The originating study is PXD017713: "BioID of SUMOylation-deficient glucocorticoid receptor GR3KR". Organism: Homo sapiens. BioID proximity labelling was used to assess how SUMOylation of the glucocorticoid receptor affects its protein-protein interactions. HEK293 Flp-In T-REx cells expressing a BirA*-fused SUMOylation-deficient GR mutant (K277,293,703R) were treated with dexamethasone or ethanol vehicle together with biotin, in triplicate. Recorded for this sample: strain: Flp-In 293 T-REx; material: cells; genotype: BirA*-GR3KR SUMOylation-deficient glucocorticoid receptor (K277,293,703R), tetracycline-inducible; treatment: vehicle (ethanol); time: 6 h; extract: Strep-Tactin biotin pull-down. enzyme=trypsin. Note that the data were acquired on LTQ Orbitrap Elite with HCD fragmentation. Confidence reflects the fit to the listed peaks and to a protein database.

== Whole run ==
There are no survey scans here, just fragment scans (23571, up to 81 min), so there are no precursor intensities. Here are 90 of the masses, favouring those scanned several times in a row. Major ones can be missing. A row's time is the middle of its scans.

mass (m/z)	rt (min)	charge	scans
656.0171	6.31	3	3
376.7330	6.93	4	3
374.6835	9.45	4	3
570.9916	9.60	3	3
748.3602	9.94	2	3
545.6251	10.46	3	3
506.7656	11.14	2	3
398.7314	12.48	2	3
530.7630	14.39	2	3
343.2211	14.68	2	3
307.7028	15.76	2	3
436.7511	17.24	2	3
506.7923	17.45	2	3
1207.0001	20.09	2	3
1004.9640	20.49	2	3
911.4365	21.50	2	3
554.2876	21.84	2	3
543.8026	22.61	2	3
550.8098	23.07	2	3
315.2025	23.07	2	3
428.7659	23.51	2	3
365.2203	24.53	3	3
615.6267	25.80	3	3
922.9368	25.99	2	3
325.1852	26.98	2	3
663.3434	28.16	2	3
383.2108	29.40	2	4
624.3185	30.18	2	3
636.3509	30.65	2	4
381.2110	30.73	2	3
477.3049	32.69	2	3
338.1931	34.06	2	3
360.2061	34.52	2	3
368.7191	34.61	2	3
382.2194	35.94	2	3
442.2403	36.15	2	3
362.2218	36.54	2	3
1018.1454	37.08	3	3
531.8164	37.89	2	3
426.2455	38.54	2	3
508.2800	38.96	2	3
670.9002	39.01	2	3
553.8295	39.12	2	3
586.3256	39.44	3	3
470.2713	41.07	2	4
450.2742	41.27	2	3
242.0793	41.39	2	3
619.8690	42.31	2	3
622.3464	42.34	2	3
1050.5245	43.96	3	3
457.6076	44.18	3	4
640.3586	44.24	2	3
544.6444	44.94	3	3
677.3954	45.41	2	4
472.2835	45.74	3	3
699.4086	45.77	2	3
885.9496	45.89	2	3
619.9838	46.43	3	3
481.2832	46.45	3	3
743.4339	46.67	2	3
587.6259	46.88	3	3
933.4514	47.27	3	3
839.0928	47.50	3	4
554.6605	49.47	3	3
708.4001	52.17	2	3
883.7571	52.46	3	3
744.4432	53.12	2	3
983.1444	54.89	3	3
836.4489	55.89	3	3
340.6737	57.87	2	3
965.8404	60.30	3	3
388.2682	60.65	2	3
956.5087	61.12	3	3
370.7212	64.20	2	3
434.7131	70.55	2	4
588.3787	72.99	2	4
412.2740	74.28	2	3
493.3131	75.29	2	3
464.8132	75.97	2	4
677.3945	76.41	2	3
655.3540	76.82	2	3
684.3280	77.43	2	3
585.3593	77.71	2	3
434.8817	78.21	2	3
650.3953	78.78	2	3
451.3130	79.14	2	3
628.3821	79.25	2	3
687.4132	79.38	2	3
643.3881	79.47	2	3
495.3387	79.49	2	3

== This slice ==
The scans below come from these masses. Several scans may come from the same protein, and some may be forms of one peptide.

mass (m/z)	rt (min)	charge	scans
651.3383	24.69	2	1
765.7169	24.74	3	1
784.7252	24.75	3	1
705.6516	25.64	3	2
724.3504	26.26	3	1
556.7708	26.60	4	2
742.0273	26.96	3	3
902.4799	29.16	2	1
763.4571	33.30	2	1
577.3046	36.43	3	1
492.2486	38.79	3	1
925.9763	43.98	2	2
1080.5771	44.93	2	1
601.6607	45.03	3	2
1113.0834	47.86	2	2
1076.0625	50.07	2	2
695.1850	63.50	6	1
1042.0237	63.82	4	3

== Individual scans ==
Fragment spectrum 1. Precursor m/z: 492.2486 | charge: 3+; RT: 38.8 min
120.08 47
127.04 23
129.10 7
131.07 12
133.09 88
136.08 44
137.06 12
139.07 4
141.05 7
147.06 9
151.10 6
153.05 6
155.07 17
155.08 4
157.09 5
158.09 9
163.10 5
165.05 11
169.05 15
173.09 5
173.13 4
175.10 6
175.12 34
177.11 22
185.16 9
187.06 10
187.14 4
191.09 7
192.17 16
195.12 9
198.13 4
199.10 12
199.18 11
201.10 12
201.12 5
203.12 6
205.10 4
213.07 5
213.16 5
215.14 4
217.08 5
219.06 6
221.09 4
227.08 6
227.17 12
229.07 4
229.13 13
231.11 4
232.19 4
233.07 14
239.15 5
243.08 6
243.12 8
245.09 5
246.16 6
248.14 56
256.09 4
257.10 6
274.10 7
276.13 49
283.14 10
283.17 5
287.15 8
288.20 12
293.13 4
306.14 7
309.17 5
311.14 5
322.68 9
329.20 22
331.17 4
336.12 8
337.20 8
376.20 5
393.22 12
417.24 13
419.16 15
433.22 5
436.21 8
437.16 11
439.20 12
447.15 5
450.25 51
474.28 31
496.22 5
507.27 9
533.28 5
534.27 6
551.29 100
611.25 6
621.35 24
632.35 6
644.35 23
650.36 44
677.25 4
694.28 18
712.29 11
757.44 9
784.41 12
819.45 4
First choice: [Carbamidomethyl]-AFYGDTLVTGFAR
Chance of being right: 0.70
Matched peaks:
* 120.08 = imm(F)
* 136.08 = imm(Y)
* 158.09 = y1-NH3
* 173.13 = internal VT-CO
* 175.12 = y1
* 185.16 = internal LV-CO
* 187.14 = internal TL-CO
* 201.12 = internal VT
* 205.10 = internal GF
* 213.16 = internal LV
* 215.14 = internal TL
* 217.08 = internal DT
* 221.09 = internal YG
* 229.13 = y2-NH3
* 246.16 = y2
* 248.14 = a2
* 256.09 = internal GDT-H2O
* 274.10 = internal GDT
* 276.13 = b2
* 283.14 = internal FY-CO
* 306.14 = internal TGF
* 311.14 = internal FY
* 336.12 = internal YGD
* 376.20 = y3-NH3
* 393.22 = y3
* 433.22 = y4-NH3
* 437.16 = internal YGDT
* 439.20 = b3
* 450.25 = y4
* 496.22 = b4
* 533.28 = y5-H2O
* 534.27 = y5-NH3
* 551.29 = y5
* 611.25 = b5
* 632.35 = y6-H2O
* 650.36 = y6
* 694.28 = b6-H2O
* 712.29 = b6

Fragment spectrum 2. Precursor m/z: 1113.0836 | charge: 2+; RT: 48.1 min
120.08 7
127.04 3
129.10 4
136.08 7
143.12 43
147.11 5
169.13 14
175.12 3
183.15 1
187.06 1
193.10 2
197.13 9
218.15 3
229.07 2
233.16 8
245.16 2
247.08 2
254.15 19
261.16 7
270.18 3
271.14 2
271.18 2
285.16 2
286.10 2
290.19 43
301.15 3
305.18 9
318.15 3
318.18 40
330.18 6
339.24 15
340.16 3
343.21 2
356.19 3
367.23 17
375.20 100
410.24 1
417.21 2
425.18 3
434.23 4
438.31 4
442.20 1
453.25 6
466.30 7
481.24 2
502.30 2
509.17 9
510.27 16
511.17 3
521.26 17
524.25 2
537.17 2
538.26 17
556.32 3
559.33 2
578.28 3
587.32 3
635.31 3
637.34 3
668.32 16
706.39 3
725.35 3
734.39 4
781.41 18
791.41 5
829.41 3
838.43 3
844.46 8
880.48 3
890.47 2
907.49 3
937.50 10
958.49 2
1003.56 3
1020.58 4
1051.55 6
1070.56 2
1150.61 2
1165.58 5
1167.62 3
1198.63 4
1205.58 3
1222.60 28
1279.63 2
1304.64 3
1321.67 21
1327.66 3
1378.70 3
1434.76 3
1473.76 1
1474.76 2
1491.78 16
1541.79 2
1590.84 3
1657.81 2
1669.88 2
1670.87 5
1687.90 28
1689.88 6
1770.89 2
First choice: [Carbamidomethyl]-IFGYPVGIVGNNGVLFSESAK
Chance of being right: 0.75
Matched peaks:
* 120.08 = imm(F)
* 129.10 = y1-H2O
* 136.08 = imm(Y)
* 143.12 = a1
* 147.11 = y1
* 169.13 = internal PV-CO
* 197.13 = internal PV
* 218.15 = y2
* 233.16 = internal LF-CO
* 254.15 = internal PVG
* 261.16 = internal LF
* 270.18 = internal VGI
* 271.14 = internal VGN
* 290.19 = a2
* 305.18 = y3
* 318.15 = internal GYP
* 318.18 = b2
* 367.23 = internal PVGI
* 375.20 = b3
* 417.21 = internal GYPV
* 434.23 = y4
* 466.30 = internal PVGIV
* 510.27 = a4
* 521.26 = y5
* 538.26 = b4
* 635.31 = b5
* 668.32 = y6
* 706.39 = a6
* 734.39 = b6
* 781.41 = y7
* 791.41 = b7
* 844.46 = y17²⁺
* 880.48 = y8
* 937.50 = y9
* 1003.56 = b9
* 1051.55 = y10
* 1165.58 = y11
* 1205.58 = y12-NH3
* 1222.60 = y12
* 1304.64 = y13-NH3
* 1321.67 = y13
* 1434.76 = y14
* 1473.76 = y15-H2O
* 1474.76 = y15-NH3
* 1491.78 = y15
* 1590.84 = y16
* 1669.88 = y17-H2O
* 1670.87 = y17-NH3
* 1687.90 = y17

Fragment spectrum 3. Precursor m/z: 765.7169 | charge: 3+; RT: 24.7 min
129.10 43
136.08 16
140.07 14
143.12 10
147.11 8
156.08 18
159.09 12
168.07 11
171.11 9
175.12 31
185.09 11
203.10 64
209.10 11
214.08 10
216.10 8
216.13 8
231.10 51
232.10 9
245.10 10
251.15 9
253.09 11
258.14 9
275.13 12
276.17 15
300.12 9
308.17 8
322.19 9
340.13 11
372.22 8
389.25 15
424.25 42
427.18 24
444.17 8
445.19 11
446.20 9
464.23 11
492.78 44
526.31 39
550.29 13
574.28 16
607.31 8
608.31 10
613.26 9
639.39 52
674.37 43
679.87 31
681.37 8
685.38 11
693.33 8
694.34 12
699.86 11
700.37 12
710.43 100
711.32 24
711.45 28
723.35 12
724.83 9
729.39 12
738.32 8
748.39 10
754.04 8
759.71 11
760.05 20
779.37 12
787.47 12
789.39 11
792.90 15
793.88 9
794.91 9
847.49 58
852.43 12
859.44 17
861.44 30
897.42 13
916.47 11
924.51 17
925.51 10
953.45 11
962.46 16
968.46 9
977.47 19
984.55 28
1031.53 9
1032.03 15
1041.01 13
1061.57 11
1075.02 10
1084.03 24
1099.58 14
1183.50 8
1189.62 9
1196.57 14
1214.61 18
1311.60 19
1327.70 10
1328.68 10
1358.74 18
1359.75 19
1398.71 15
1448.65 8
First choice: KSGVSDHWALDDHHALHLTR
Chance of being right: 0.99
Matched peaks:
* 159.09 = imm(W)
* 175.12 = y1
* 209.10 = internal HA
* 216.13 = b2
* 251.15 = internal LH
* 253.09 = internal DH
* 275.13 = internal HH
* 276.17 = y2
* 322.19 = internal HAL
* 340.13 = internal SDH
* 372.22 = b4
* 389.25 = y3
* 424.25 = y7²⁺
* 492.78 = y8²⁺
* 526.31 = y4
* 550.29 = y9²⁺
* 574.28 = b6
* 639.39 = y5
* 693.33 = b7-H2O
* 699.86 = y12²⁺
* 710.43 = y6
* 724.83 = b13²⁺
* 759.71 = parent-H2O³⁺
* 760.05 = parent-NH3³⁺
* 792.90 = y13²⁺
* 847.49 = y7
* 852.43 = y14-H2O²⁺
* 861.44 = y14²⁺
* 897.42 = b8
* 953.45 = y16-H2O²⁺
* 962.46 = y16²⁺
* 968.46 = b9
* 984.55 = y8
* 1075.02 = y19-H2O²⁺
* 1084.03 = y19²⁺
* 1099.58 = y9
* 1196.57 = b11
* 1214.61 = y10
* 1311.60 = b12
* 1327.70 = y11
* 1398.71 = y12
* 1448.65 = b13

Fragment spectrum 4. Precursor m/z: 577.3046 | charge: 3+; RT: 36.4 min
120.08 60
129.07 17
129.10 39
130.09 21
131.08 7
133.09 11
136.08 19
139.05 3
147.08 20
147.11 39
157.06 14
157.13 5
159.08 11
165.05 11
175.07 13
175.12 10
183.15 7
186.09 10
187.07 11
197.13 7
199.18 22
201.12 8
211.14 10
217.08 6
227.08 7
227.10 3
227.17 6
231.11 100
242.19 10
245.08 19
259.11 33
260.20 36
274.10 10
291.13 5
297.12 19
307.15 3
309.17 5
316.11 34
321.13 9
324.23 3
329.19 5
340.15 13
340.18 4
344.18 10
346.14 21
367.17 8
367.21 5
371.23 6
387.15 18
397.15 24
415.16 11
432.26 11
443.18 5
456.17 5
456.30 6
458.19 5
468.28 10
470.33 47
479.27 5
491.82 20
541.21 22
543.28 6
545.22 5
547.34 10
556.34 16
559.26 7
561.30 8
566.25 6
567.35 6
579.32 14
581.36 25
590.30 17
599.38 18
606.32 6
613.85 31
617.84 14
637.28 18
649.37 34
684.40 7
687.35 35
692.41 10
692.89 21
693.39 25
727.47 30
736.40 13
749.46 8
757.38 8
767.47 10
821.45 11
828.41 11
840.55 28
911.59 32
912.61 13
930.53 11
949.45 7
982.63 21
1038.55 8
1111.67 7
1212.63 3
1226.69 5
First choice: [Gln->pyro-Glu]-QFSSADEAALKEPIIK
Chance of being right: 0.99
Matched peaks:
* 120.08 = imm(F)
* 129.10 = y1-H2O
* 130.09 = y1-NH3
* 131.08 = internal SA-CO
* 147.08 = internal SS-CO
* 147.11 = y1
* 157.06 = internal SS-H2O
* 159.08 = internal SA
* 175.07 = internal SS
* 183.15 = internal PI-CO
* 187.07 = internal AD
* 199.18 = internal II-CO
* 211.14 = internal PI
* 217.08 = internal DE-CO
* 227.10 = internal EP
* 227.17 = internal II
* 231.11 = a2
* 242.19 = y2-H2O
* 245.08 = internal DE
* 259.11 = b2
* 260.20 = y2
* 274.10 = internal SAD
* 316.11 = internal ADE
* 324.23 = internal PII
* 340.18 = internal EPI
* 346.14 = b3
* 371.23 = internal LKE
* 387.15 = internal ADEA
* 415.16 = b4-H2O
* 456.30 = y8²⁺
* 468.28 = internal LKEP
* 470.33 = y4
* 491.82 = y9²⁺
* 547.34 = y10-H2O²⁺
* 556.34 = y10²⁺
* 581.36 = y5-H2O
* 599.38 = y5
* 613.85 = y11²⁺
* 649.37 = y12²⁺
* 692.89 = y13²⁺
* 693.39 = y13²⁺ iso1
* 727.47 = y6
* 736.40 = y14²⁺
* 840.55 = y7
* 911.59 = y8
* 982.63 = y9
* 1111.67 = y10
* 1226.69 = y11

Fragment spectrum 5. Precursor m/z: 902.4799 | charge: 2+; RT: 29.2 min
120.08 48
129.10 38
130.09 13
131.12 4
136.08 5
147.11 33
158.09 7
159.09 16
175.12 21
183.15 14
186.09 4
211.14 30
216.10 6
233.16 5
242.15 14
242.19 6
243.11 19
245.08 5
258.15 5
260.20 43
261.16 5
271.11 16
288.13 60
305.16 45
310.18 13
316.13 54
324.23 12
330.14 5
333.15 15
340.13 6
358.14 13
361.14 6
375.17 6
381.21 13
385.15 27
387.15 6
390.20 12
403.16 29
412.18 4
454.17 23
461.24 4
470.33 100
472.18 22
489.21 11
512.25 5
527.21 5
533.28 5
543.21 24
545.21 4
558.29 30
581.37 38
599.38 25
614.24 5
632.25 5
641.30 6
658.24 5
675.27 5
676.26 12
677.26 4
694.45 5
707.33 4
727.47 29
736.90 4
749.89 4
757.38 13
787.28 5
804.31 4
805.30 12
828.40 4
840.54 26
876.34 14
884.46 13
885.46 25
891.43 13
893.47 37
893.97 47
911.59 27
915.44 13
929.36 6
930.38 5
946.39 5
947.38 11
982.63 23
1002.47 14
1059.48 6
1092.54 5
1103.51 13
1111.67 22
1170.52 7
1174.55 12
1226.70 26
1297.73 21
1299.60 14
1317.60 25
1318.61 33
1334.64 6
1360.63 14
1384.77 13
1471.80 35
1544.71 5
Compared with scan 4, this peptide measures about 74.05 Da heavier. Shared peaks include that scan's y4, y5, y6, y7, y8, y9, y10 and y11. Shifted by that mass: that scan's b2 to 333.15.
First choice: [Carbamidomethyl]-QFSSADEAALKEPIIK
Chance of being right: 0.60
Matched peaks:
* 120.08 = imm(F)
* 129.10 = y1-H2O
* 130.09 = y1-NH3
* 147.11 = y1
* 158.09 = a1
* 183.15 = internal PI-CO
* 186.09 = b1
* 211.14 = internal PI
* 242.19 = y2-H2O
* 245.08 = internal DE
* 258.15 = internal KE
* 260.20 = y2
* 305.16 = a2
* 316.13 = b2-NH3
* 324.23 = internal PII
* 333.15 = b2
* 361.14 = internal SSAD
* 387.15 = internal ADEA
* 403.16 = b3-NH3
* 470.33 = y4
* 489.21 = b4-H2O
* 581.37 = y5-H2O
* 599.38 = y5
* 675.27 = b6-H2O
* 676.26 = b6-NH3
* 727.47 = y6
* 804.31 = b7-H2O
* 805.30 = b7-NH3
* 840.54 = y7
* 876.34 = b8-NH3
* 893.47 = parent-H2O²⁺
* 893.97 = parent-NH3²⁺
* 911.59 = y8
* 946.39 = b9-H2O
* 947.38 = b9-NH3
* 982.63 = y9
* 1059.48 = b10-H2O
* 1111.67 = y10
* 1226.70 = y11
* 1297.73 = y12
* 1317.60 = b12-NH3
* 1318.61 = b12-NH3 iso1
* 1384.77 = y13
* 1471.80 = y14

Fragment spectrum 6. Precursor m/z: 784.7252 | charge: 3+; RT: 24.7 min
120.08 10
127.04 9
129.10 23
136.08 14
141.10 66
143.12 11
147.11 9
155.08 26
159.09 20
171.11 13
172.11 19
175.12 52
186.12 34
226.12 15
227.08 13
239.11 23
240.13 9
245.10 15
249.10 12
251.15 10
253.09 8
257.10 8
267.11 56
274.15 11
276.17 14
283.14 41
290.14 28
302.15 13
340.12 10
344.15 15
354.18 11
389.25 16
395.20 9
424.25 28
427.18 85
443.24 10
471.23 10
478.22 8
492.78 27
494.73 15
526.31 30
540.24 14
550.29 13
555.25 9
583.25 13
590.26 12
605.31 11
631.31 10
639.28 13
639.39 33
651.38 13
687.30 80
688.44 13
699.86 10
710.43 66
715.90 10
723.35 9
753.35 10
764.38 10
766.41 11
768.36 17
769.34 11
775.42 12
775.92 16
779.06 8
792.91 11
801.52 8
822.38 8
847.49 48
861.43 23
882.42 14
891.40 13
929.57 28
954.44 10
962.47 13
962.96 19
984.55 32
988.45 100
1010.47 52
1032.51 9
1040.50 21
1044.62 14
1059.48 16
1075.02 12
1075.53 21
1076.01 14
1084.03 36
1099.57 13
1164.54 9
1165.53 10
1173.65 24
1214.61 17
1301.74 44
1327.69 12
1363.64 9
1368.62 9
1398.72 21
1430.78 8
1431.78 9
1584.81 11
Compared with scan 3, the neutral mass is about 57.02 Da heavier. Shared peaks include that scan's y10, y11, y12, y12²⁺, y13²⁺, y14²⁺, y16²⁺ and y19²⁺. Shifted by that mass, divided by the ion's charge: that scan's b6 to 631.31, b8 to 954.44, b12 to 1368.62, b13²⁺ to 753.35.
First choice: [Carbamidomethyl]-KSGVSDHWALDDHHALHLTR
Chance of being right: 0.80
Not ruled out: K[Carbamidomethyl]SGVSDHWALDDHHALHLTR, probability 0.05
The doubt is over which residue is modified.
Matched peaks, taking the likeliest candidate:
* 159.09 = imm(W)
* 175.12 = y1
* 186.12 = b1
* 276.17 = y2
* 340.12 = internal SDH
* 389.25 = y3
* 424.25 = y7²⁺
* 492.78 = y8²⁺
* 526.31 = y4
* 550.29 = y9²⁺
* 631.31 = b6
* 639.39 = y5
* 699.86 = y12²⁺
* 710.43 = y6
* 753.35 = b13²⁺
* 768.36 = b7
* 779.06 = parent-NH3³⁺
* 792.91 = y13²⁺
* 847.49 = y7
* 861.43 = y14²⁺
* 954.44 = b8
* 962.47 = y16²⁺
* 962.96 = y16²⁺ iso1
* 984.55 = y8
* 1040.50 = y18²⁺
* 1075.02 = y19-H2O²⁺
* 1075.53 = y19-NH3²⁺
* 1084.03 = y19²⁺
* 1099.57 = y9
* 1214.61 = y10
* 1327.69 = y11
* 1368.62 = b12
* 1398.72 = y12
* 1584.81 = y13

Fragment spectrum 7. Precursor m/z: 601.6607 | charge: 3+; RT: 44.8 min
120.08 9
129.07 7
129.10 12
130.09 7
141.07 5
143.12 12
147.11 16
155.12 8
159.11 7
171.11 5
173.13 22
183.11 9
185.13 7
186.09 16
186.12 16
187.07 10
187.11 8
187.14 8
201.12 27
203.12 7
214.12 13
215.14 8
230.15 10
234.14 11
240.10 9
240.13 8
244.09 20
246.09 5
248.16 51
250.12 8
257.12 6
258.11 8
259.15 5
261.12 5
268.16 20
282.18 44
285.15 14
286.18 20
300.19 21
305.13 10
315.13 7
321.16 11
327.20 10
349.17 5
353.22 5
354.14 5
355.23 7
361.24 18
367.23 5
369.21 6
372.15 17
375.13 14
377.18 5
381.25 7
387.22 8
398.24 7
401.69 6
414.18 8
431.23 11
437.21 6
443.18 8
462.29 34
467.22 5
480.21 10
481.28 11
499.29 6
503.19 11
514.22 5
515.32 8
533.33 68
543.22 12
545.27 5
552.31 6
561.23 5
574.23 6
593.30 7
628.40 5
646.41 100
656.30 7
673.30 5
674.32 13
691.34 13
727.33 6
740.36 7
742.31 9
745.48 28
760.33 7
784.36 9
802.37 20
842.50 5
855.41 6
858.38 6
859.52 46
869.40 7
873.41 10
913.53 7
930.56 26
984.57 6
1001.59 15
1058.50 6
First choice: ISVMGGEQAANVLATITK
Chance of being right: 0.99
Matched peaks:
* 129.10 = y1-H2O
* 130.09 = y1-NH3
* 147.11 = y1
* 159.11 = internal SV-CO
* 173.13 = a2
* 183.11 = b2-H2O
* 185.13 = internal LA
* 186.09 = internal AN
* 186.12 = internal NV-CO
* 187.07 = internal GE
* 187.11 = internal SV
* 187.14 = internal TI-CO
* 201.12 = b2
* 214.12 = internal NV
* 215.14 = internal TI
* 230.15 = y2-H2O
* 240.10 = internal EQ-H2O
* 244.09 = internal GGE
* 246.09 = internal MGG
* 248.16 = y2
* 257.12 = internal AAN
* 258.11 = internal EQ
* 268.16 = internal LAT-H2O
* 282.18 = b3-H2O
* 286.18 = internal LAT
* 300.19 = b3
* 315.13 = internal GEQ
* 327.20 = internal NVL
* 361.24 = y3
* 372.15 = internal GGEQ
* 375.13 = internal MGGE
* 398.24 = internal ANVL
* 431.23 = b4
* 462.29 = y4
* 515.32 = y5-H2O
* 533.33 = y5
* 545.27 = b6
* 628.40 = y6-H2O
* 646.41 = y6
* 656.30 = b7-H2O
* 674.32 = b7
* 745.48 = y7
* 784.36 = b8-H2O
* 802.37 = b8
* 842.50 = y8-NH3
* 855.41 = b9-H2O
* 859.52 = y8
* 873.41 = b9
* 913.53 = y9-NH3
* 930.56 = y9
* 984.57 = y10-NH3
* 1001.59 = y10
* 1058.50 = b11
Likely also present: AVNYVGAGTVEFIMDSK (3+), giving b2 171.11, y2 234.14, b3 285.15, y3 349.17, y4 480.21, y5 593.30, y6 740.36, y7 869.40

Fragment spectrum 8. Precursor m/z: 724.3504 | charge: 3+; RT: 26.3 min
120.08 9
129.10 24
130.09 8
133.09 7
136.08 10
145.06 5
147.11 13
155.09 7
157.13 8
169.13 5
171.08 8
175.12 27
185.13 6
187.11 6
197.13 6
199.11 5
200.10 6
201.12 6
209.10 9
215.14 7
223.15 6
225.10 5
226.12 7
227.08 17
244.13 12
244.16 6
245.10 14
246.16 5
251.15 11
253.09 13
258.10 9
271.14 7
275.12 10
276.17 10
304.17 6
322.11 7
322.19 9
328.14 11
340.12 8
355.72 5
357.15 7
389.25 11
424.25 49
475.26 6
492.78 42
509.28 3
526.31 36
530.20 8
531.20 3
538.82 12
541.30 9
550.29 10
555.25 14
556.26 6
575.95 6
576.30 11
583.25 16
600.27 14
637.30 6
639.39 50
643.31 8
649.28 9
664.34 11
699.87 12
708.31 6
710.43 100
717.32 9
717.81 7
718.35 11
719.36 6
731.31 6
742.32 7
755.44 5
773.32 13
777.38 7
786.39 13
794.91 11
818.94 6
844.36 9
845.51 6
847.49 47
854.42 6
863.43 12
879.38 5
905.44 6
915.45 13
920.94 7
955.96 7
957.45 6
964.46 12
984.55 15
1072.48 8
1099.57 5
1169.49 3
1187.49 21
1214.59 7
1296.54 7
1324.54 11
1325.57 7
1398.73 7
Compared with scan 3, the neutral mass is about 124.10 Da lighter. The peaks in common include scan 3's y7²⁺, y8, y8²⁺, y9, y9²⁺, y10, y12 and y12²⁺. Shifted by that mass: scan 3's b8 to 773.32 (b7 here), b9 to 844.36 (b8 here), b11 to 1072.48 (b10 here), b12 to 1187.49 (b11 here).
First choice: SGVSDHW[Trp->Kynurenin]ALDDHHALHLTR
Chance of being right: 0.90
Matched peaks:
* 145.06 = b2
* 157.13 = internal AL-CO
* 175.12 = y1
* 185.13 = internal AL
* 187.11 = internal VS
* 197.13 = internal LT-H2O
* 209.10 = internal HA
* 215.14 = internal LT
* 223.15 = internal LH-CO
* 225.10 = internal DH-CO
* 226.12 = b3-H2O
* 244.13 = b3
* 251.15 = internal LH
* 253.09 = internal DH
* 275.12 = internal HH
* 276.17 = y2
* 322.11 = internal SDH-H2O
* 322.19 = internal HAL
* 328.14 = internal HW[Trp->Kynurenin]
* 340.12 = internal SDH
* 355.72 = y6²⁺
* 389.25 = y3
* 424.25 = y7²⁺
* 492.78 = y8²⁺
* 509.28 = y4-NH3
* 526.31 = y4
* 530.20 = internal SDHW[Trp->Kynurenin]
* 550.29 = y9²⁺
* 555.25 = a6
* 583.25 = b6
* 639.39 = y5
* 643.31 = y16³⁺
* 664.34 = y11²⁺
* 699.87 = y12²⁺
* 710.43 = y6
* 718.35 = parent-H2O³⁺
* 731.31 = b13²⁺
* 773.32 = b7
* 786.39 = y13-NH3²⁺
* 794.91 = y13²⁺
* 844.36 = b8
* 847.49 = y7
* 854.42 = y14-H2O²⁺
* 863.43 = y14²⁺
* 920.94 = y15²⁺
* 955.96 = y16-NH3²⁺
* 957.45 = b9
* 964.46 = y16²⁺
* 984.55 = y8
* 1072.48 = b10
* 1099.57 = y9
* 1169.49 = b11-H2O
* 1187.49 = b11
* 1214.59 = y10
* 1398.73 = y12

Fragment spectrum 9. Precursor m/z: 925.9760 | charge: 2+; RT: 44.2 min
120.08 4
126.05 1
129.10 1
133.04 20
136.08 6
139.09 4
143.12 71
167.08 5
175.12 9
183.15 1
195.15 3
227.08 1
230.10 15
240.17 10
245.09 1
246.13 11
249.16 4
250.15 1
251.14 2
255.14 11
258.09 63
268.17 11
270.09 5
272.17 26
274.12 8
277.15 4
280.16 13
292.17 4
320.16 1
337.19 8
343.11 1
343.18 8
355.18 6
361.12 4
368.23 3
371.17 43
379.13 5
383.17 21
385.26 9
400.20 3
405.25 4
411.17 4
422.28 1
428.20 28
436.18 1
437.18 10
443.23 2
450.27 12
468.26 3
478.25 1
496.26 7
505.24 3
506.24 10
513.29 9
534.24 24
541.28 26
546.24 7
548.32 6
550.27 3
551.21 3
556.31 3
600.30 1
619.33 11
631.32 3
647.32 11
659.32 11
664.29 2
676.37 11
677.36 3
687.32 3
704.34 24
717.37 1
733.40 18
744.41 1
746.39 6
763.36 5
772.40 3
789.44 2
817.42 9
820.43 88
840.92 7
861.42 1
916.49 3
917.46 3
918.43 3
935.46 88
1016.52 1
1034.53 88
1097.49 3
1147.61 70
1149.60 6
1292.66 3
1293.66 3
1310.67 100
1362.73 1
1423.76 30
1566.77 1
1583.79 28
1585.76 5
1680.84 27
First choice: [Carbamidomethyl]-LPC[Carbamidomethyl]IYLVDSGGAYLPR
Chance of being right: 0.70
Matched peaks:
* 133.04 = imm(C(cam))
* 136.08 = imm(Y)
* 143.12 = a1
* 175.12 = y1
* 230.10 = internal PC[Carbamidomethyl]-CO
* 240.17 = a2
* 246.13 = internal C[Carbamidomethyl]I-CO
* 249.16 = internal IY-CO
* 250.15 = b2-H2O
* 255.14 = y2-NH3
* 258.09 = internal PC[Carbamidomethyl]
* 268.17 = b2
* 272.17 = y2
* 274.12 = internal C[Carbamidomethyl]I
* 277.15 = internal IY
* 368.23 = y3-NH3
* 371.17 = internal PC[Carbamidomethyl]I
* 385.26 = y3
* 400.20 = a3
* 428.20 = b3
* 437.18 = internal C[Carbamidomethyl]IY
* 513.29 = a4
* 534.24 = internal PC[Carbamidomethyl]IY
* 541.28 = b4
* 548.32 = y4
* 550.27 = internal C[Carbamidomethyl]IYL
* 647.32 = y12-NH3²⁺
* 704.34 = b5
* 733.40 = y7
* 746.39 = internal PC[Carbamidomethyl]IYLV
* 817.42 = b6
* 820.43 = y8
* 840.92 = y15²⁺
* 916.49 = b7
* 917.46 = parent-NH3²⁺
* 918.43 = y9-NH3
* 935.46 = y9
* 1016.52 = y10-H2O
* 1034.53 = y10
* 1147.61 = y11
* 1292.66 = y12-H2O
* 1293.66 = y12-H2O iso1
* 1310.67 = y12
* 1423.76 = y13
* 1566.77 = y14-NH3
* 1583.79 = y14
* 1680.84 = y15

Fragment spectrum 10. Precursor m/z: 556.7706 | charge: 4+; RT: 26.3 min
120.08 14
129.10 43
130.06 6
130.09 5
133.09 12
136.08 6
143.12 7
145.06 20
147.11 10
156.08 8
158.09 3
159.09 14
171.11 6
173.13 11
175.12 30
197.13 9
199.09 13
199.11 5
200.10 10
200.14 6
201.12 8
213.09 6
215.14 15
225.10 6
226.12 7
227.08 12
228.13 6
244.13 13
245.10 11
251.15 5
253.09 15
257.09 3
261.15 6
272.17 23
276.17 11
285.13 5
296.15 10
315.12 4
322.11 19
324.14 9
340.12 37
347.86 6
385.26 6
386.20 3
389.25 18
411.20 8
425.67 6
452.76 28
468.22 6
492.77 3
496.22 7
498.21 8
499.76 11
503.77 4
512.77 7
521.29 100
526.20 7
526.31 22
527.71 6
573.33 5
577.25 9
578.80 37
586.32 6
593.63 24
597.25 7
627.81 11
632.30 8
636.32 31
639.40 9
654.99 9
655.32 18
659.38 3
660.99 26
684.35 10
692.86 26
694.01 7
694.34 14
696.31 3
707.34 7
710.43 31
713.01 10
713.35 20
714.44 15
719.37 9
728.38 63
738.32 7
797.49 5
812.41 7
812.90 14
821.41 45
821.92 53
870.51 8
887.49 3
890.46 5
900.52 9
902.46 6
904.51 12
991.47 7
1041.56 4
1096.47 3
Relative to scan 8, this peptide measures about 53.02 Da heavier. Recurring here: that scan's b2, b3, y1, y2, y3, y4, y5 and y6. Moved by the same mass, divided by the ion's charge: that scan's y13²⁺ to 821.41, y16³⁺ to 660.99.
First choice: SGVSDHWALDDHH[Carbamidomethyl]ALHLTR
Chance of being right: 0.90
Matched peaks:
* 145.06 = b2
* 158.09 = y1-NH3
* 159.09 = imm(W)
* 175.12 = y1
* 197.13 = internal LT-H2O
* 215.14 = internal LT
* 225.10 = internal DH-CO
* 226.12 = b3-H2O
* 244.13 = b3
* 251.15 = internal LH
* 253.09 = internal DH
* 276.17 = y2
* 296.15 = internal HW-CO
* 322.11 = internal SDH-H2O
* 324.14 = internal HW
* 340.12 = internal SDH
* 347.86 = y8³⁺
* 386.20 = y9³⁺
* 389.25 = y3
* 452.76 = y7²⁺
* 468.22 = b9-H2O²⁺
* 512.77 = y8-NH3²⁺
* 521.29 = y8²⁺
* 526.20 = internal SDHW
* 526.31 = y4
* 578.80 = y9²⁺
* 593.63 = y14³⁺
* 636.32 = y10²⁺
* 639.40 = y5
* 660.99 = y16³⁺
* 684.35 = y11-NH3²⁺
* 692.86 = y11²⁺
* 694.01 = y17³⁺
* 710.43 = y6
* 713.01 = y18³⁺
* 713.35 = y18³⁺ iso1
* 719.37 = y12-H2O²⁺
* 728.38 = y12²⁺
* 812.41 = y13-H2O²⁺
* 812.90 = y13-NH3²⁺
* 821.41 = y13²⁺
* 821.92 = y13²⁺ iso1
* 887.49 = y7-NH3
* 904.51 = y7

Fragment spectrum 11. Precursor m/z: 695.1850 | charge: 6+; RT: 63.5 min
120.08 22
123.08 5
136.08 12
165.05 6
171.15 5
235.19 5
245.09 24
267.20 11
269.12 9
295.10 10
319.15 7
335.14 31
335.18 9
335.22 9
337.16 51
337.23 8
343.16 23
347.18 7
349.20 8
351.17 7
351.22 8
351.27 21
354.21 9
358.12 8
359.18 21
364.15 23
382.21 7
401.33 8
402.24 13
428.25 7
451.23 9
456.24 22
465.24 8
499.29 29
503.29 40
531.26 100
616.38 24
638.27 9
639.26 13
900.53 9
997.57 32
First choice: IDNLIDPGSPFLELSQFAGYQLYDNEEVPGGGIITGIGR isolated at M+1
Chance of being right: 0.55
Matched peaks:
* 120.08 = imm(F)
* 136.08 = imm(Y)
* 269.12 = internal PGGG
* 343.16 = b3
* 382.21 = internal PGGGI
* 402.24 = y4
* 428.25 = a4
* 456.24 = b4
* 499.29 = y11²⁺
* 503.29 = y5
* 616.38 = y6
* 900.53 = y10
* 997.57 = y11

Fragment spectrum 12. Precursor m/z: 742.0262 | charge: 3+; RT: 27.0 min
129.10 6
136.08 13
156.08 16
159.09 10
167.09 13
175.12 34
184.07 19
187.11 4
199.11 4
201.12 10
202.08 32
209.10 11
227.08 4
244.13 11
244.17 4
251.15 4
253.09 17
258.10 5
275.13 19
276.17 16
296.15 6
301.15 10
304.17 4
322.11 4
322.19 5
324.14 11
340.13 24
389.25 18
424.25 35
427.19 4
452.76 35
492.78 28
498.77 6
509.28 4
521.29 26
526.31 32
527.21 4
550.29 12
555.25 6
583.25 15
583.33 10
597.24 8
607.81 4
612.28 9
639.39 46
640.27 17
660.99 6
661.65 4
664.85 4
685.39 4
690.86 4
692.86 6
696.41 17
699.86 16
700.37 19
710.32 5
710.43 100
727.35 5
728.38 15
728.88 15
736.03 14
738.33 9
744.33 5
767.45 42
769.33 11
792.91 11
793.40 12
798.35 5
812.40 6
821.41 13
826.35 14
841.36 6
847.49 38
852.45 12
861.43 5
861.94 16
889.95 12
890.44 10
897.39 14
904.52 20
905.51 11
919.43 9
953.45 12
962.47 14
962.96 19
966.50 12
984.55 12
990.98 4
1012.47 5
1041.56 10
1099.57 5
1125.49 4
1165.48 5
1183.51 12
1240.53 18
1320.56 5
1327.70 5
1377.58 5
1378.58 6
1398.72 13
The same neutral mass as scan 10, in a different charge state. A modification may sit on another residue here, which would move the fragments between the two sites. Shared peaks include that scan's y1, y2, y3, y4, y5 and y6.
First choice: [Carbamidomethyl]-SGVSDHWALDDHHALHLTR
Chance of being right: 0.75
Matched peaks:
* 159.09 = imm(W)
* 175.12 = y1
* 184.07 = b2-H2O
* 187.11 = internal VS
* 202.08 = b2
* 209.10 = internal HA
* 244.13 = internal GVS
* 251.15 = internal LH
* 253.09 = internal DH
* 275.13 = internal HH
* 276.17 = y2
* 296.15 = internal HW-CO
* 301.15 = b3
* 322.11 = internal SDH-H2O
* 322.19 = internal HAL
* 324.14 = internal HW
* 340.13 = internal SDH
* 389.25 = y3
* 424.25 = y7²⁺
* 492.78 = y8²⁺
* 509.28 = y4-NH3
* 526.31 = y4
* 550.29 = y9²⁺
* 607.81 = y10²⁺
* 612.28 = a6
* 639.39 = y5
* 640.27 = b6
* 690.86 = y12-H2O²⁺
* 699.86 = y12²⁺
* 710.43 = y6
* 736.03 = parent-H2O³⁺
* 792.91 = y13²⁺
* 798.35 = a7
* 826.35 = b7
* 847.49 = y7
* 861.43 = y14²⁺
* 897.39 = b8
* 953.45 = y16-H2O²⁺
* 962.47 = y16²⁺
* 984.55 = y8
* 1099.57 = y9
* 1125.49 = b10
* 1240.53 = b11
* 1327.70 = y11
* 1377.58 = b12
* 1378.58 = b12 iso1
* 1398.72 = y12

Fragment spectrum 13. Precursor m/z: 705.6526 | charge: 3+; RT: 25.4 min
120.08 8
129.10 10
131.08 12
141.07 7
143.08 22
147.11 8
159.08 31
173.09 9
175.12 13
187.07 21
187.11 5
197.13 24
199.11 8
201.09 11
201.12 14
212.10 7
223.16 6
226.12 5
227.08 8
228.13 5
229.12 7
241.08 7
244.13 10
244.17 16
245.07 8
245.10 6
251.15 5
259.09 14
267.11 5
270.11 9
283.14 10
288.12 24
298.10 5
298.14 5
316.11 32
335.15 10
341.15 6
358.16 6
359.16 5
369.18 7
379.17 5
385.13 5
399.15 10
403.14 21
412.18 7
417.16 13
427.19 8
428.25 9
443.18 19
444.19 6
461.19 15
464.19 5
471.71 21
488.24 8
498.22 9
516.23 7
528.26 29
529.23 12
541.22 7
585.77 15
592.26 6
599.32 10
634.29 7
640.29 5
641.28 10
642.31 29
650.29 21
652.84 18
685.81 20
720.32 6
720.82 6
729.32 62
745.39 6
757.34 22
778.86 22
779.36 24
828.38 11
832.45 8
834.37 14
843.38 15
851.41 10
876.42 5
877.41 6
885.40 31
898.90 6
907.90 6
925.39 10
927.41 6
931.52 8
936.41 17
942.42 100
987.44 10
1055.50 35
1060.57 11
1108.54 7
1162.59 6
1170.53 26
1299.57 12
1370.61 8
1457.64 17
First choice: AATGEEVSAEDLGGADLH[Carbamidomethyl]C[Carbamidomethyl]R
Chance of being right: 0.90
Matched peaks:
* 131.08 = internal TG-CO
* 141.07 = internal TG-H2O
* 143.08 = b2
* 159.08 = internal TG
* 173.09 = internal AT
* 175.12 = y1
* 187.07 = internal GE
* 187.11 = internal VS
* 201.09 = internal AE
* 201.12 = internal EV-CO
* 226.12 = b3-H2O
* 228.13 = internal LGG
* 229.12 = internal EV
* 241.08 = internal EE-H2O
* 244.13 = b3
* 259.09 = internal EE
* 270.11 = internal TGE-H2O
* 283.14 = b4-H2O
* 288.12 = internal TGE
* 298.10 = internal GEE-H2O
* 316.11 = internal GEE
* 335.15 = y2
* 358.16 = internal EEV
* 359.16 = internal ATGE
* 379.17 = y5²⁺
* 403.14 = internal SAED
* 412.18 = b5-H2O
* 417.16 = internal TGEE
* 471.71 = y8²⁺
* 528.26 = y9²⁺
* 529.23 = y3
* 585.77 = y10²⁺
* 640.29 = b7-H2O
* 641.28 = y11-H2O²⁺
* 642.31 = y4
* 650.29 = y11²⁺
* 685.81 = y12²⁺
* 720.32 = y13-H2O²⁺
* 720.82 = y13-NH3²⁺
* 729.32 = y13²⁺
* 757.34 = y5
* 778.86 = y14²⁺
* 779.36 = y14²⁺ iso1
* 828.38 = y6
* 834.37 = y15-H2O²⁺
* 843.38 = y15²⁺
* 885.40 = y7
* 898.90 = y16-H2O²⁺
* 907.90 = y16²⁺
* 925.39 = y8-NH3
* 927.41 = b10-H2O
* 936.41 = y17²⁺
* 942.42 = y8
* 1055.50 = y9
* 1170.53 = y10
* 1299.57 = y11
* 1370.61 = y12
* 1457.64 = y13

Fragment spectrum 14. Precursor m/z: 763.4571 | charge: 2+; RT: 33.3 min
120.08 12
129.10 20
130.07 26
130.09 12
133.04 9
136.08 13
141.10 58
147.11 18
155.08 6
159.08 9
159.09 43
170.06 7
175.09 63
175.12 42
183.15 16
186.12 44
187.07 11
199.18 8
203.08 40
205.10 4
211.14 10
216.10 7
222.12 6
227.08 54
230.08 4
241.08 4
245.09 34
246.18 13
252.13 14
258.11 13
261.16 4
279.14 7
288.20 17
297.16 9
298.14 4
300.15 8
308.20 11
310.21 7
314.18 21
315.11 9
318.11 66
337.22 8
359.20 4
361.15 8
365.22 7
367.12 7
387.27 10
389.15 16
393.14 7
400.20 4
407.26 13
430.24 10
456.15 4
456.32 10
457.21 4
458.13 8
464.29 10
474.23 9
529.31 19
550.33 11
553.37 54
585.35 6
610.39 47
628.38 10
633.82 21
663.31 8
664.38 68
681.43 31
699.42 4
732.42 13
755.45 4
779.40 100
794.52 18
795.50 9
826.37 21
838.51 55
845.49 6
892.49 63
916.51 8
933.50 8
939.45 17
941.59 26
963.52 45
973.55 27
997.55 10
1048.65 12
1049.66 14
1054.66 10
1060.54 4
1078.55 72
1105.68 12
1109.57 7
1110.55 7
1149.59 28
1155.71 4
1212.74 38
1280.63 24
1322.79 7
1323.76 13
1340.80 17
First choice: K[Carbamidomethyl]QGTIFLAGPPLVK
Chance of being right: 0.55
Not ruled out: [Carbamidomethyl]-KQGTIFLAGPPLVK, probability 0.35
The doubt is over which residue is modified.
Matched peaks, taking the likeliest candidate:
* 120.08 = imm(F)
* 129.10 = y1-H2O
* 130.09 = y1-NH3
* 147.11 = y1
* 246.18 = y2
* 252.13 = internal GPP
* 297.16 = b2-NH3
* 308.20 = internal PPL
* 310.21 = internal PLV
* 314.18 = b2
* 365.22 = internal GPPL
* 407.26 = internal PPLV
* 456.32 = y4
* 553.37 = y5
* 610.39 = y6
* 681.43 = y7
* 794.52 = y8
* 845.49 = b7
* 916.51 = b8
* 941.59 = y9
* 973.55 = b9
* 1054.66 = y10
* 1155.71 = y11
* 1212.74 = y12
* 1322.79 = y13-H2O
* 1323.76 = y13-NH3
* 1340.80 = y13

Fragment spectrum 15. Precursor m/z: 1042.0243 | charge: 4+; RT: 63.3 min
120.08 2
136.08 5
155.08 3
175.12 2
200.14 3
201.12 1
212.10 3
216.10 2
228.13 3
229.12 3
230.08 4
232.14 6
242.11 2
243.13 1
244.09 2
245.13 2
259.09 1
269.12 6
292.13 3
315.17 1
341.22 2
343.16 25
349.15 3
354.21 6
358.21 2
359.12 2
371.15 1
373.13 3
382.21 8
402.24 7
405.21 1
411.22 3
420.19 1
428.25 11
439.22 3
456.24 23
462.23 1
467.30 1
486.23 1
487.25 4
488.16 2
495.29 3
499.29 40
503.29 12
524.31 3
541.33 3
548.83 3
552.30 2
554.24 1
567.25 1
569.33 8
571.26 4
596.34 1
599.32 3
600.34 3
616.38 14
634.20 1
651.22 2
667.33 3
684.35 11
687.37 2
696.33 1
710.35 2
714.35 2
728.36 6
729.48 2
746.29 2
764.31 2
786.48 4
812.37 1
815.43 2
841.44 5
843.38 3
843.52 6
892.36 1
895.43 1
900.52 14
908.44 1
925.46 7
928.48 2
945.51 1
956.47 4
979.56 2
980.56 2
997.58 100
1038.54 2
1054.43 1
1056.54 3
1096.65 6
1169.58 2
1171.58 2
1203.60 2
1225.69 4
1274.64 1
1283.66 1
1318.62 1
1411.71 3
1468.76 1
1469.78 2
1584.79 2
First choice: IDNLIDPGSPFLELSQFAGYQLYDNEEVPGGGIITGIGR
Chance of being right: 0.99
Matched peaks:
* 120.08 = imm(F)
* 136.08 = imm(Y)
* 155.08 = internal PG
* 175.12 = y1
* 200.14 = internal NL-CO
* 201.12 = a2
* 212.10 = internal PGG
* 216.10 = internal SQ
* 228.13 = internal NL
* 229.12 = b2
* 230.08 = internal DN
* 232.14 = y2
* 242.11 = internal PGS
* 243.13 = internal LE
* 244.09 = internal NE
* 245.13 = internal PF
* 259.09 = internal EE
* 269.12 = internal PGGG
* 292.13 = internal YQ
* 315.17 = a3
* 341.22 = internal NLI
* 343.16 = b3
* 349.15 = internal GYQ
* 358.21 = internal PFL
* 359.12 = internal DNE
* 373.13 = internal NEE
* 382.21 = internal PGGGI
* 402.24 = y4
* 405.21 = internal YQL
* 420.19 = internal AGYQ
* 428.25 = a4
* 439.22 = b4-NH3
* 456.24 = b4
* 462.23 = internal GYQL
* 487.25 = internal PFLE
* 488.16 = internal DNEE
* 495.29 = internal PGGGII
* 499.29 = y11²⁺
* 503.29 = y5
* 541.33 = a5
* 548.83 = y12²⁺
* 552.30 = b5-NH3
* 569.33 = b5
* 599.32 = internal PGSPFL
* 600.34 = internal PFLEL
* 616.38 = y6
* 667.33 = b6-NH3
* 684.35 = b6
* 687.37 = internal PFLELS
* 786.48 = y8
* 900.52 = y10
* 908.44 = b9-NH3
* 925.46 = b9
* 979.56 = y11-H2O
* 980.56 = y11-NH3
* 997.58 = y11
* 1096.65 = y12
* 1169.58 = b11
* 1225.69 = y13
* 1411.71 = b13
* 1468.76 = y15

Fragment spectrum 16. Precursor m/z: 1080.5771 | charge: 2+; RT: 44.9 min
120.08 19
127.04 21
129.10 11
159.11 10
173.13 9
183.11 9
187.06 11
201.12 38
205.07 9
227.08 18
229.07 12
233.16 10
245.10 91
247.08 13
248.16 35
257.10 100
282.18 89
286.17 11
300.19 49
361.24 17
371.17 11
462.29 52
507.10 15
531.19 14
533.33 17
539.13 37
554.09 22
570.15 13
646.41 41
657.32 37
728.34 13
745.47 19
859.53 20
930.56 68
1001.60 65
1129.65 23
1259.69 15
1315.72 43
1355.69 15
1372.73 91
Against scan 7, this peptide measures about 357.18 Da heavier. The peaks in common include that scan's y3, y4, y5, y6, y7, y8, y9 and y10.
First choice: NARISVM[Oxidation]GGEQAANVLATITK
Chance of being right: 0.99
Matched peaks:
* 129.10 = y1-H2O
* 173.13 = internal IS-CO
* 183.11 = internal IS-H2O
* 201.12 = internal IS
* 248.16 = y2
* 282.18 = internal ISV-H2O
* 300.19 = internal ISV
* 361.24 = y3
* 462.29 = y4
* 533.33 = y5
* 646.41 = y6
* 745.47 = y7
* 859.53 = y8
* 930.56 = y9
* 1001.60 = y10
* 1129.65 = y11
* 1315.72 = y13
* 1355.69 = y14-NH3
* 1372.73 = y14

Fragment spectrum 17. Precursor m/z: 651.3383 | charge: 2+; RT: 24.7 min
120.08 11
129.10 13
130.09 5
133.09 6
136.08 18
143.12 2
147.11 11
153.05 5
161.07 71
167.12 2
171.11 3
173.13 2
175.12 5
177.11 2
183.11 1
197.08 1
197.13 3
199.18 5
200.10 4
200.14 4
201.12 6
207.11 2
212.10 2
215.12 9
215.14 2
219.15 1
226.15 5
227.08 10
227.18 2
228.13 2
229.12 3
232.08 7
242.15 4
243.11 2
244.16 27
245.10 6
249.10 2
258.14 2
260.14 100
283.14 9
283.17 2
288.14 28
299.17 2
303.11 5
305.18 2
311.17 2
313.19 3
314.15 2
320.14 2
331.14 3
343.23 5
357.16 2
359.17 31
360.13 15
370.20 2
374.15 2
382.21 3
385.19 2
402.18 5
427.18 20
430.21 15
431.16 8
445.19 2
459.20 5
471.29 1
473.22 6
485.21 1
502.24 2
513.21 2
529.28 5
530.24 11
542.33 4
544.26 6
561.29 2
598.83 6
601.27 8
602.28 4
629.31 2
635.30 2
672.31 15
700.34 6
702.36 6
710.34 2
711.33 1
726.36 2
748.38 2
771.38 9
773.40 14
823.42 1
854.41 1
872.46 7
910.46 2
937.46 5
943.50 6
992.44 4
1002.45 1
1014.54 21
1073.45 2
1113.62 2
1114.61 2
First choice: [Carbamidomethyl]-MVAAVAC[Carbamidomethyl]AQVPK
Chance of being right: 0.90
Matched peaks:
* 129.10 = y1-H2O
* 130.09 = y1-NH3
* 143.12 = internal VA-CO
* 147.11 = y1
* 161.07 = a1
* 171.11 = internal VA
* 197.13 = internal VP
* 200.10 = internal AQ
* 200.14 = internal QV-CO
* 226.15 = y2-H2O
* 228.13 = internal QV
* 232.08 = internal AC[Carbamidomethyl]
* 242.15 = internal VAA
* 244.16 = y2
* 260.14 = a2
* 288.14 = b2
* 299.17 = internal AQV
* 303.11 = internal AC[Carbamidomethyl]A
* 313.19 = internal AAVA
* 331.14 = internal VAC[Carbamidomethyl]
* 343.23 = y3
* 359.17 = b3
* 360.13 = internal C[Carbamidomethyl]AQ
* 402.18 = internal AVAC[Carbamidomethyl]
* 430.21 = b4
* 459.20 = internal C[Carbamidomethyl]AQV
* 471.29 = y4
* 529.28 = b5
* 542.33 = y5
* 702.36 = y6
* 773.40 = y7
* 872.46 = y8
* 943.50 = y9
* 1014.54 = y10
* 1113.62 = y11

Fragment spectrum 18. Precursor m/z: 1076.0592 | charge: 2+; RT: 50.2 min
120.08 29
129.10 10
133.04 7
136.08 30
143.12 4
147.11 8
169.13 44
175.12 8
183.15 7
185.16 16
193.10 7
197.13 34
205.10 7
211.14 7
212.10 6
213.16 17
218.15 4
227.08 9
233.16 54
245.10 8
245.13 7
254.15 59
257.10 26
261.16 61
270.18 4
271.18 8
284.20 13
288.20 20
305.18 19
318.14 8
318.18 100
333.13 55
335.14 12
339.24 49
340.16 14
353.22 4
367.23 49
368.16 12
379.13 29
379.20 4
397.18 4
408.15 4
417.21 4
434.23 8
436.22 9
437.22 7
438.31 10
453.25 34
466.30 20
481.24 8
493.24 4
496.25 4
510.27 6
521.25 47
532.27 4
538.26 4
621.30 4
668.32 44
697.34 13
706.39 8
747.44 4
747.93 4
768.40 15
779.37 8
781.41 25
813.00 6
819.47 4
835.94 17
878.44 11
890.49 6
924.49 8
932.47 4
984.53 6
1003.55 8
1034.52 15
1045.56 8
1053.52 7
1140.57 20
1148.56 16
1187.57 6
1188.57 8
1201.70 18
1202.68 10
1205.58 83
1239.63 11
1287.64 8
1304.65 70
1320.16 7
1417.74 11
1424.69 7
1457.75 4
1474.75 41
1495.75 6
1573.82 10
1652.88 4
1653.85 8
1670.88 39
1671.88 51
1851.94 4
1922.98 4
First choice: IFGYPVGIVGNN[Ammonia-loss]GVLFSESAK
Chance of being right: 0.60
Not ruled out: IFGYPVGIVGN[Ammonia-loss]NGVLFSESAK, probability 0.10
The doubt is over which residue is modified.
Matched peaks, taking the likeliest candidate:
* 120.08 = imm(F)
* 129.10 = y1-H2O
* 136.08 = imm(Y)
* 147.11 = y1
* 169.13 = internal PV-CO
* 185.16 = internal IV-CO
* 197.13 = internal PV
* 205.10 = internal FG
* 213.16 = internal IV
* 218.15 = y2
* 233.16 = a2
* 254.15 = internal PVG
* 261.16 = b2
* 270.18 = internal VGI
* 305.18 = y3
* 318.14 = internal GYP
* 318.18 = b3
* 367.23 = internal PVGI
* 368.16 = internal FGY
* 417.21 = internal GYPV
* 434.23 = y4
* 453.25 = a4
* 466.30 = internal PVGIV
* 481.24 = b4
* 521.25 = y5
* 668.32 = y6
* 781.41 = y7
* 835.94 = y17²⁺
* 1003.55 = b10
* 1034.52 = y10
* 1148.56 = y11
* 1187.57 = y12-H2O
* 1188.57 = y12-H2O iso1
* 1205.58 = y12
* 1304.65 = y13
* 1417.74 = y14
* 1474.75 = y15
* 1573.82 = y16
* 1653.85 = y17-NH3
* 1670.88 = y17
* 1671.88 = y17 iso1

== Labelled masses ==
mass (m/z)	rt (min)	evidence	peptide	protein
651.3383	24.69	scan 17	[Carbamidomethyl]-MVAAVAC[Carbamidomethyl]AQVPK	MCCC2
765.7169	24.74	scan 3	KSGVSDHWALDDHHALHLTR	MCCC2
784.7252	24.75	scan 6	[Carbamidomethyl]-KSGVSDHWALDDHHALHLTR (site uncertain)	MCCC2
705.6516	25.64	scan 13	AATGEEVSAEDLGGADLH[Carbamidomethyl]C[Carbamidomethyl]R	MCCC2
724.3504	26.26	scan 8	SGVSDHW[Trp->Kynurenin]ALDDHHALHLTR	MCCC2
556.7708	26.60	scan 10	SGVSDHWALDDHH[Carbamidomethyl]ALHLTR	MCCC2
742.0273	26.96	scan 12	[Carbamidomethyl]-SGVSDHWALDDHHALHLTR (uncertain)	MCCC2, if the peptide is right
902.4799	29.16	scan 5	[Carbamidomethyl]-QFSSADEAALKEPIIK (uncertain)	MCCC2, if the peptide is right
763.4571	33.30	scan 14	K[Carbamidomethyl]QGTIFLAGPPLVK (site uncertain)	MCCC2
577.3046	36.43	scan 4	[Gln->pyro-Glu]-QFSSADEAALKEPIIK	MCCC2
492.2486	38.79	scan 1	[Carbamidomethyl]-AFYGDTLVTGFAR (uncertain)	MCCC2, if the peptide is right
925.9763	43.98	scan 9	[Carbamidomethyl]-LPC[Carbamidomethyl]IYLVDSGGAYLPR (uncertain)	MCCC2, if the peptide is right
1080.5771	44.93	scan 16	NARISVM[Oxidation]GGEQAANVLATITK	MCCC2
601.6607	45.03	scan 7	ISVMGGEQAANVLATITK	MCCC2
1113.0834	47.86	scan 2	[Carbamidomethyl]-IFGYPVGIVGNNGVLFSESAK (uncertain)	MCCC2, if the peptide is right
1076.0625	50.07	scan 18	IFGYPVGIVGNN[Ammonia-loss]GVLFSESAK (uncertain)	MCCC2, if the peptide is right
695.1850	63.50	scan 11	IDNLIDPGSPFLELSQFAGYQLYDNEEVPGGGIITGIGR isolated at M+1 (uncertain)	MCCC2, if the peptide is right
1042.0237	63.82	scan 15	IDNLIDPGSPFLELSQFAGYQLYDNEEVPGGGIITGIGR	MCCC2

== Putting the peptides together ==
- Scans 3, 4, 6, 7, 8, 10, 13, 14, 15, 16 and 17: 9 peptides of Methylcrotonoyl-CoA carboxylase beta chain, mitochondrial (MCCC2, Q9HCC0). These scans cover residues 87-125, 235-288, 425-436, 467-487 and 496-511 of its 563 residues. Scans 1, 2, 5, 9, 11, 12 and 18 may belong here too.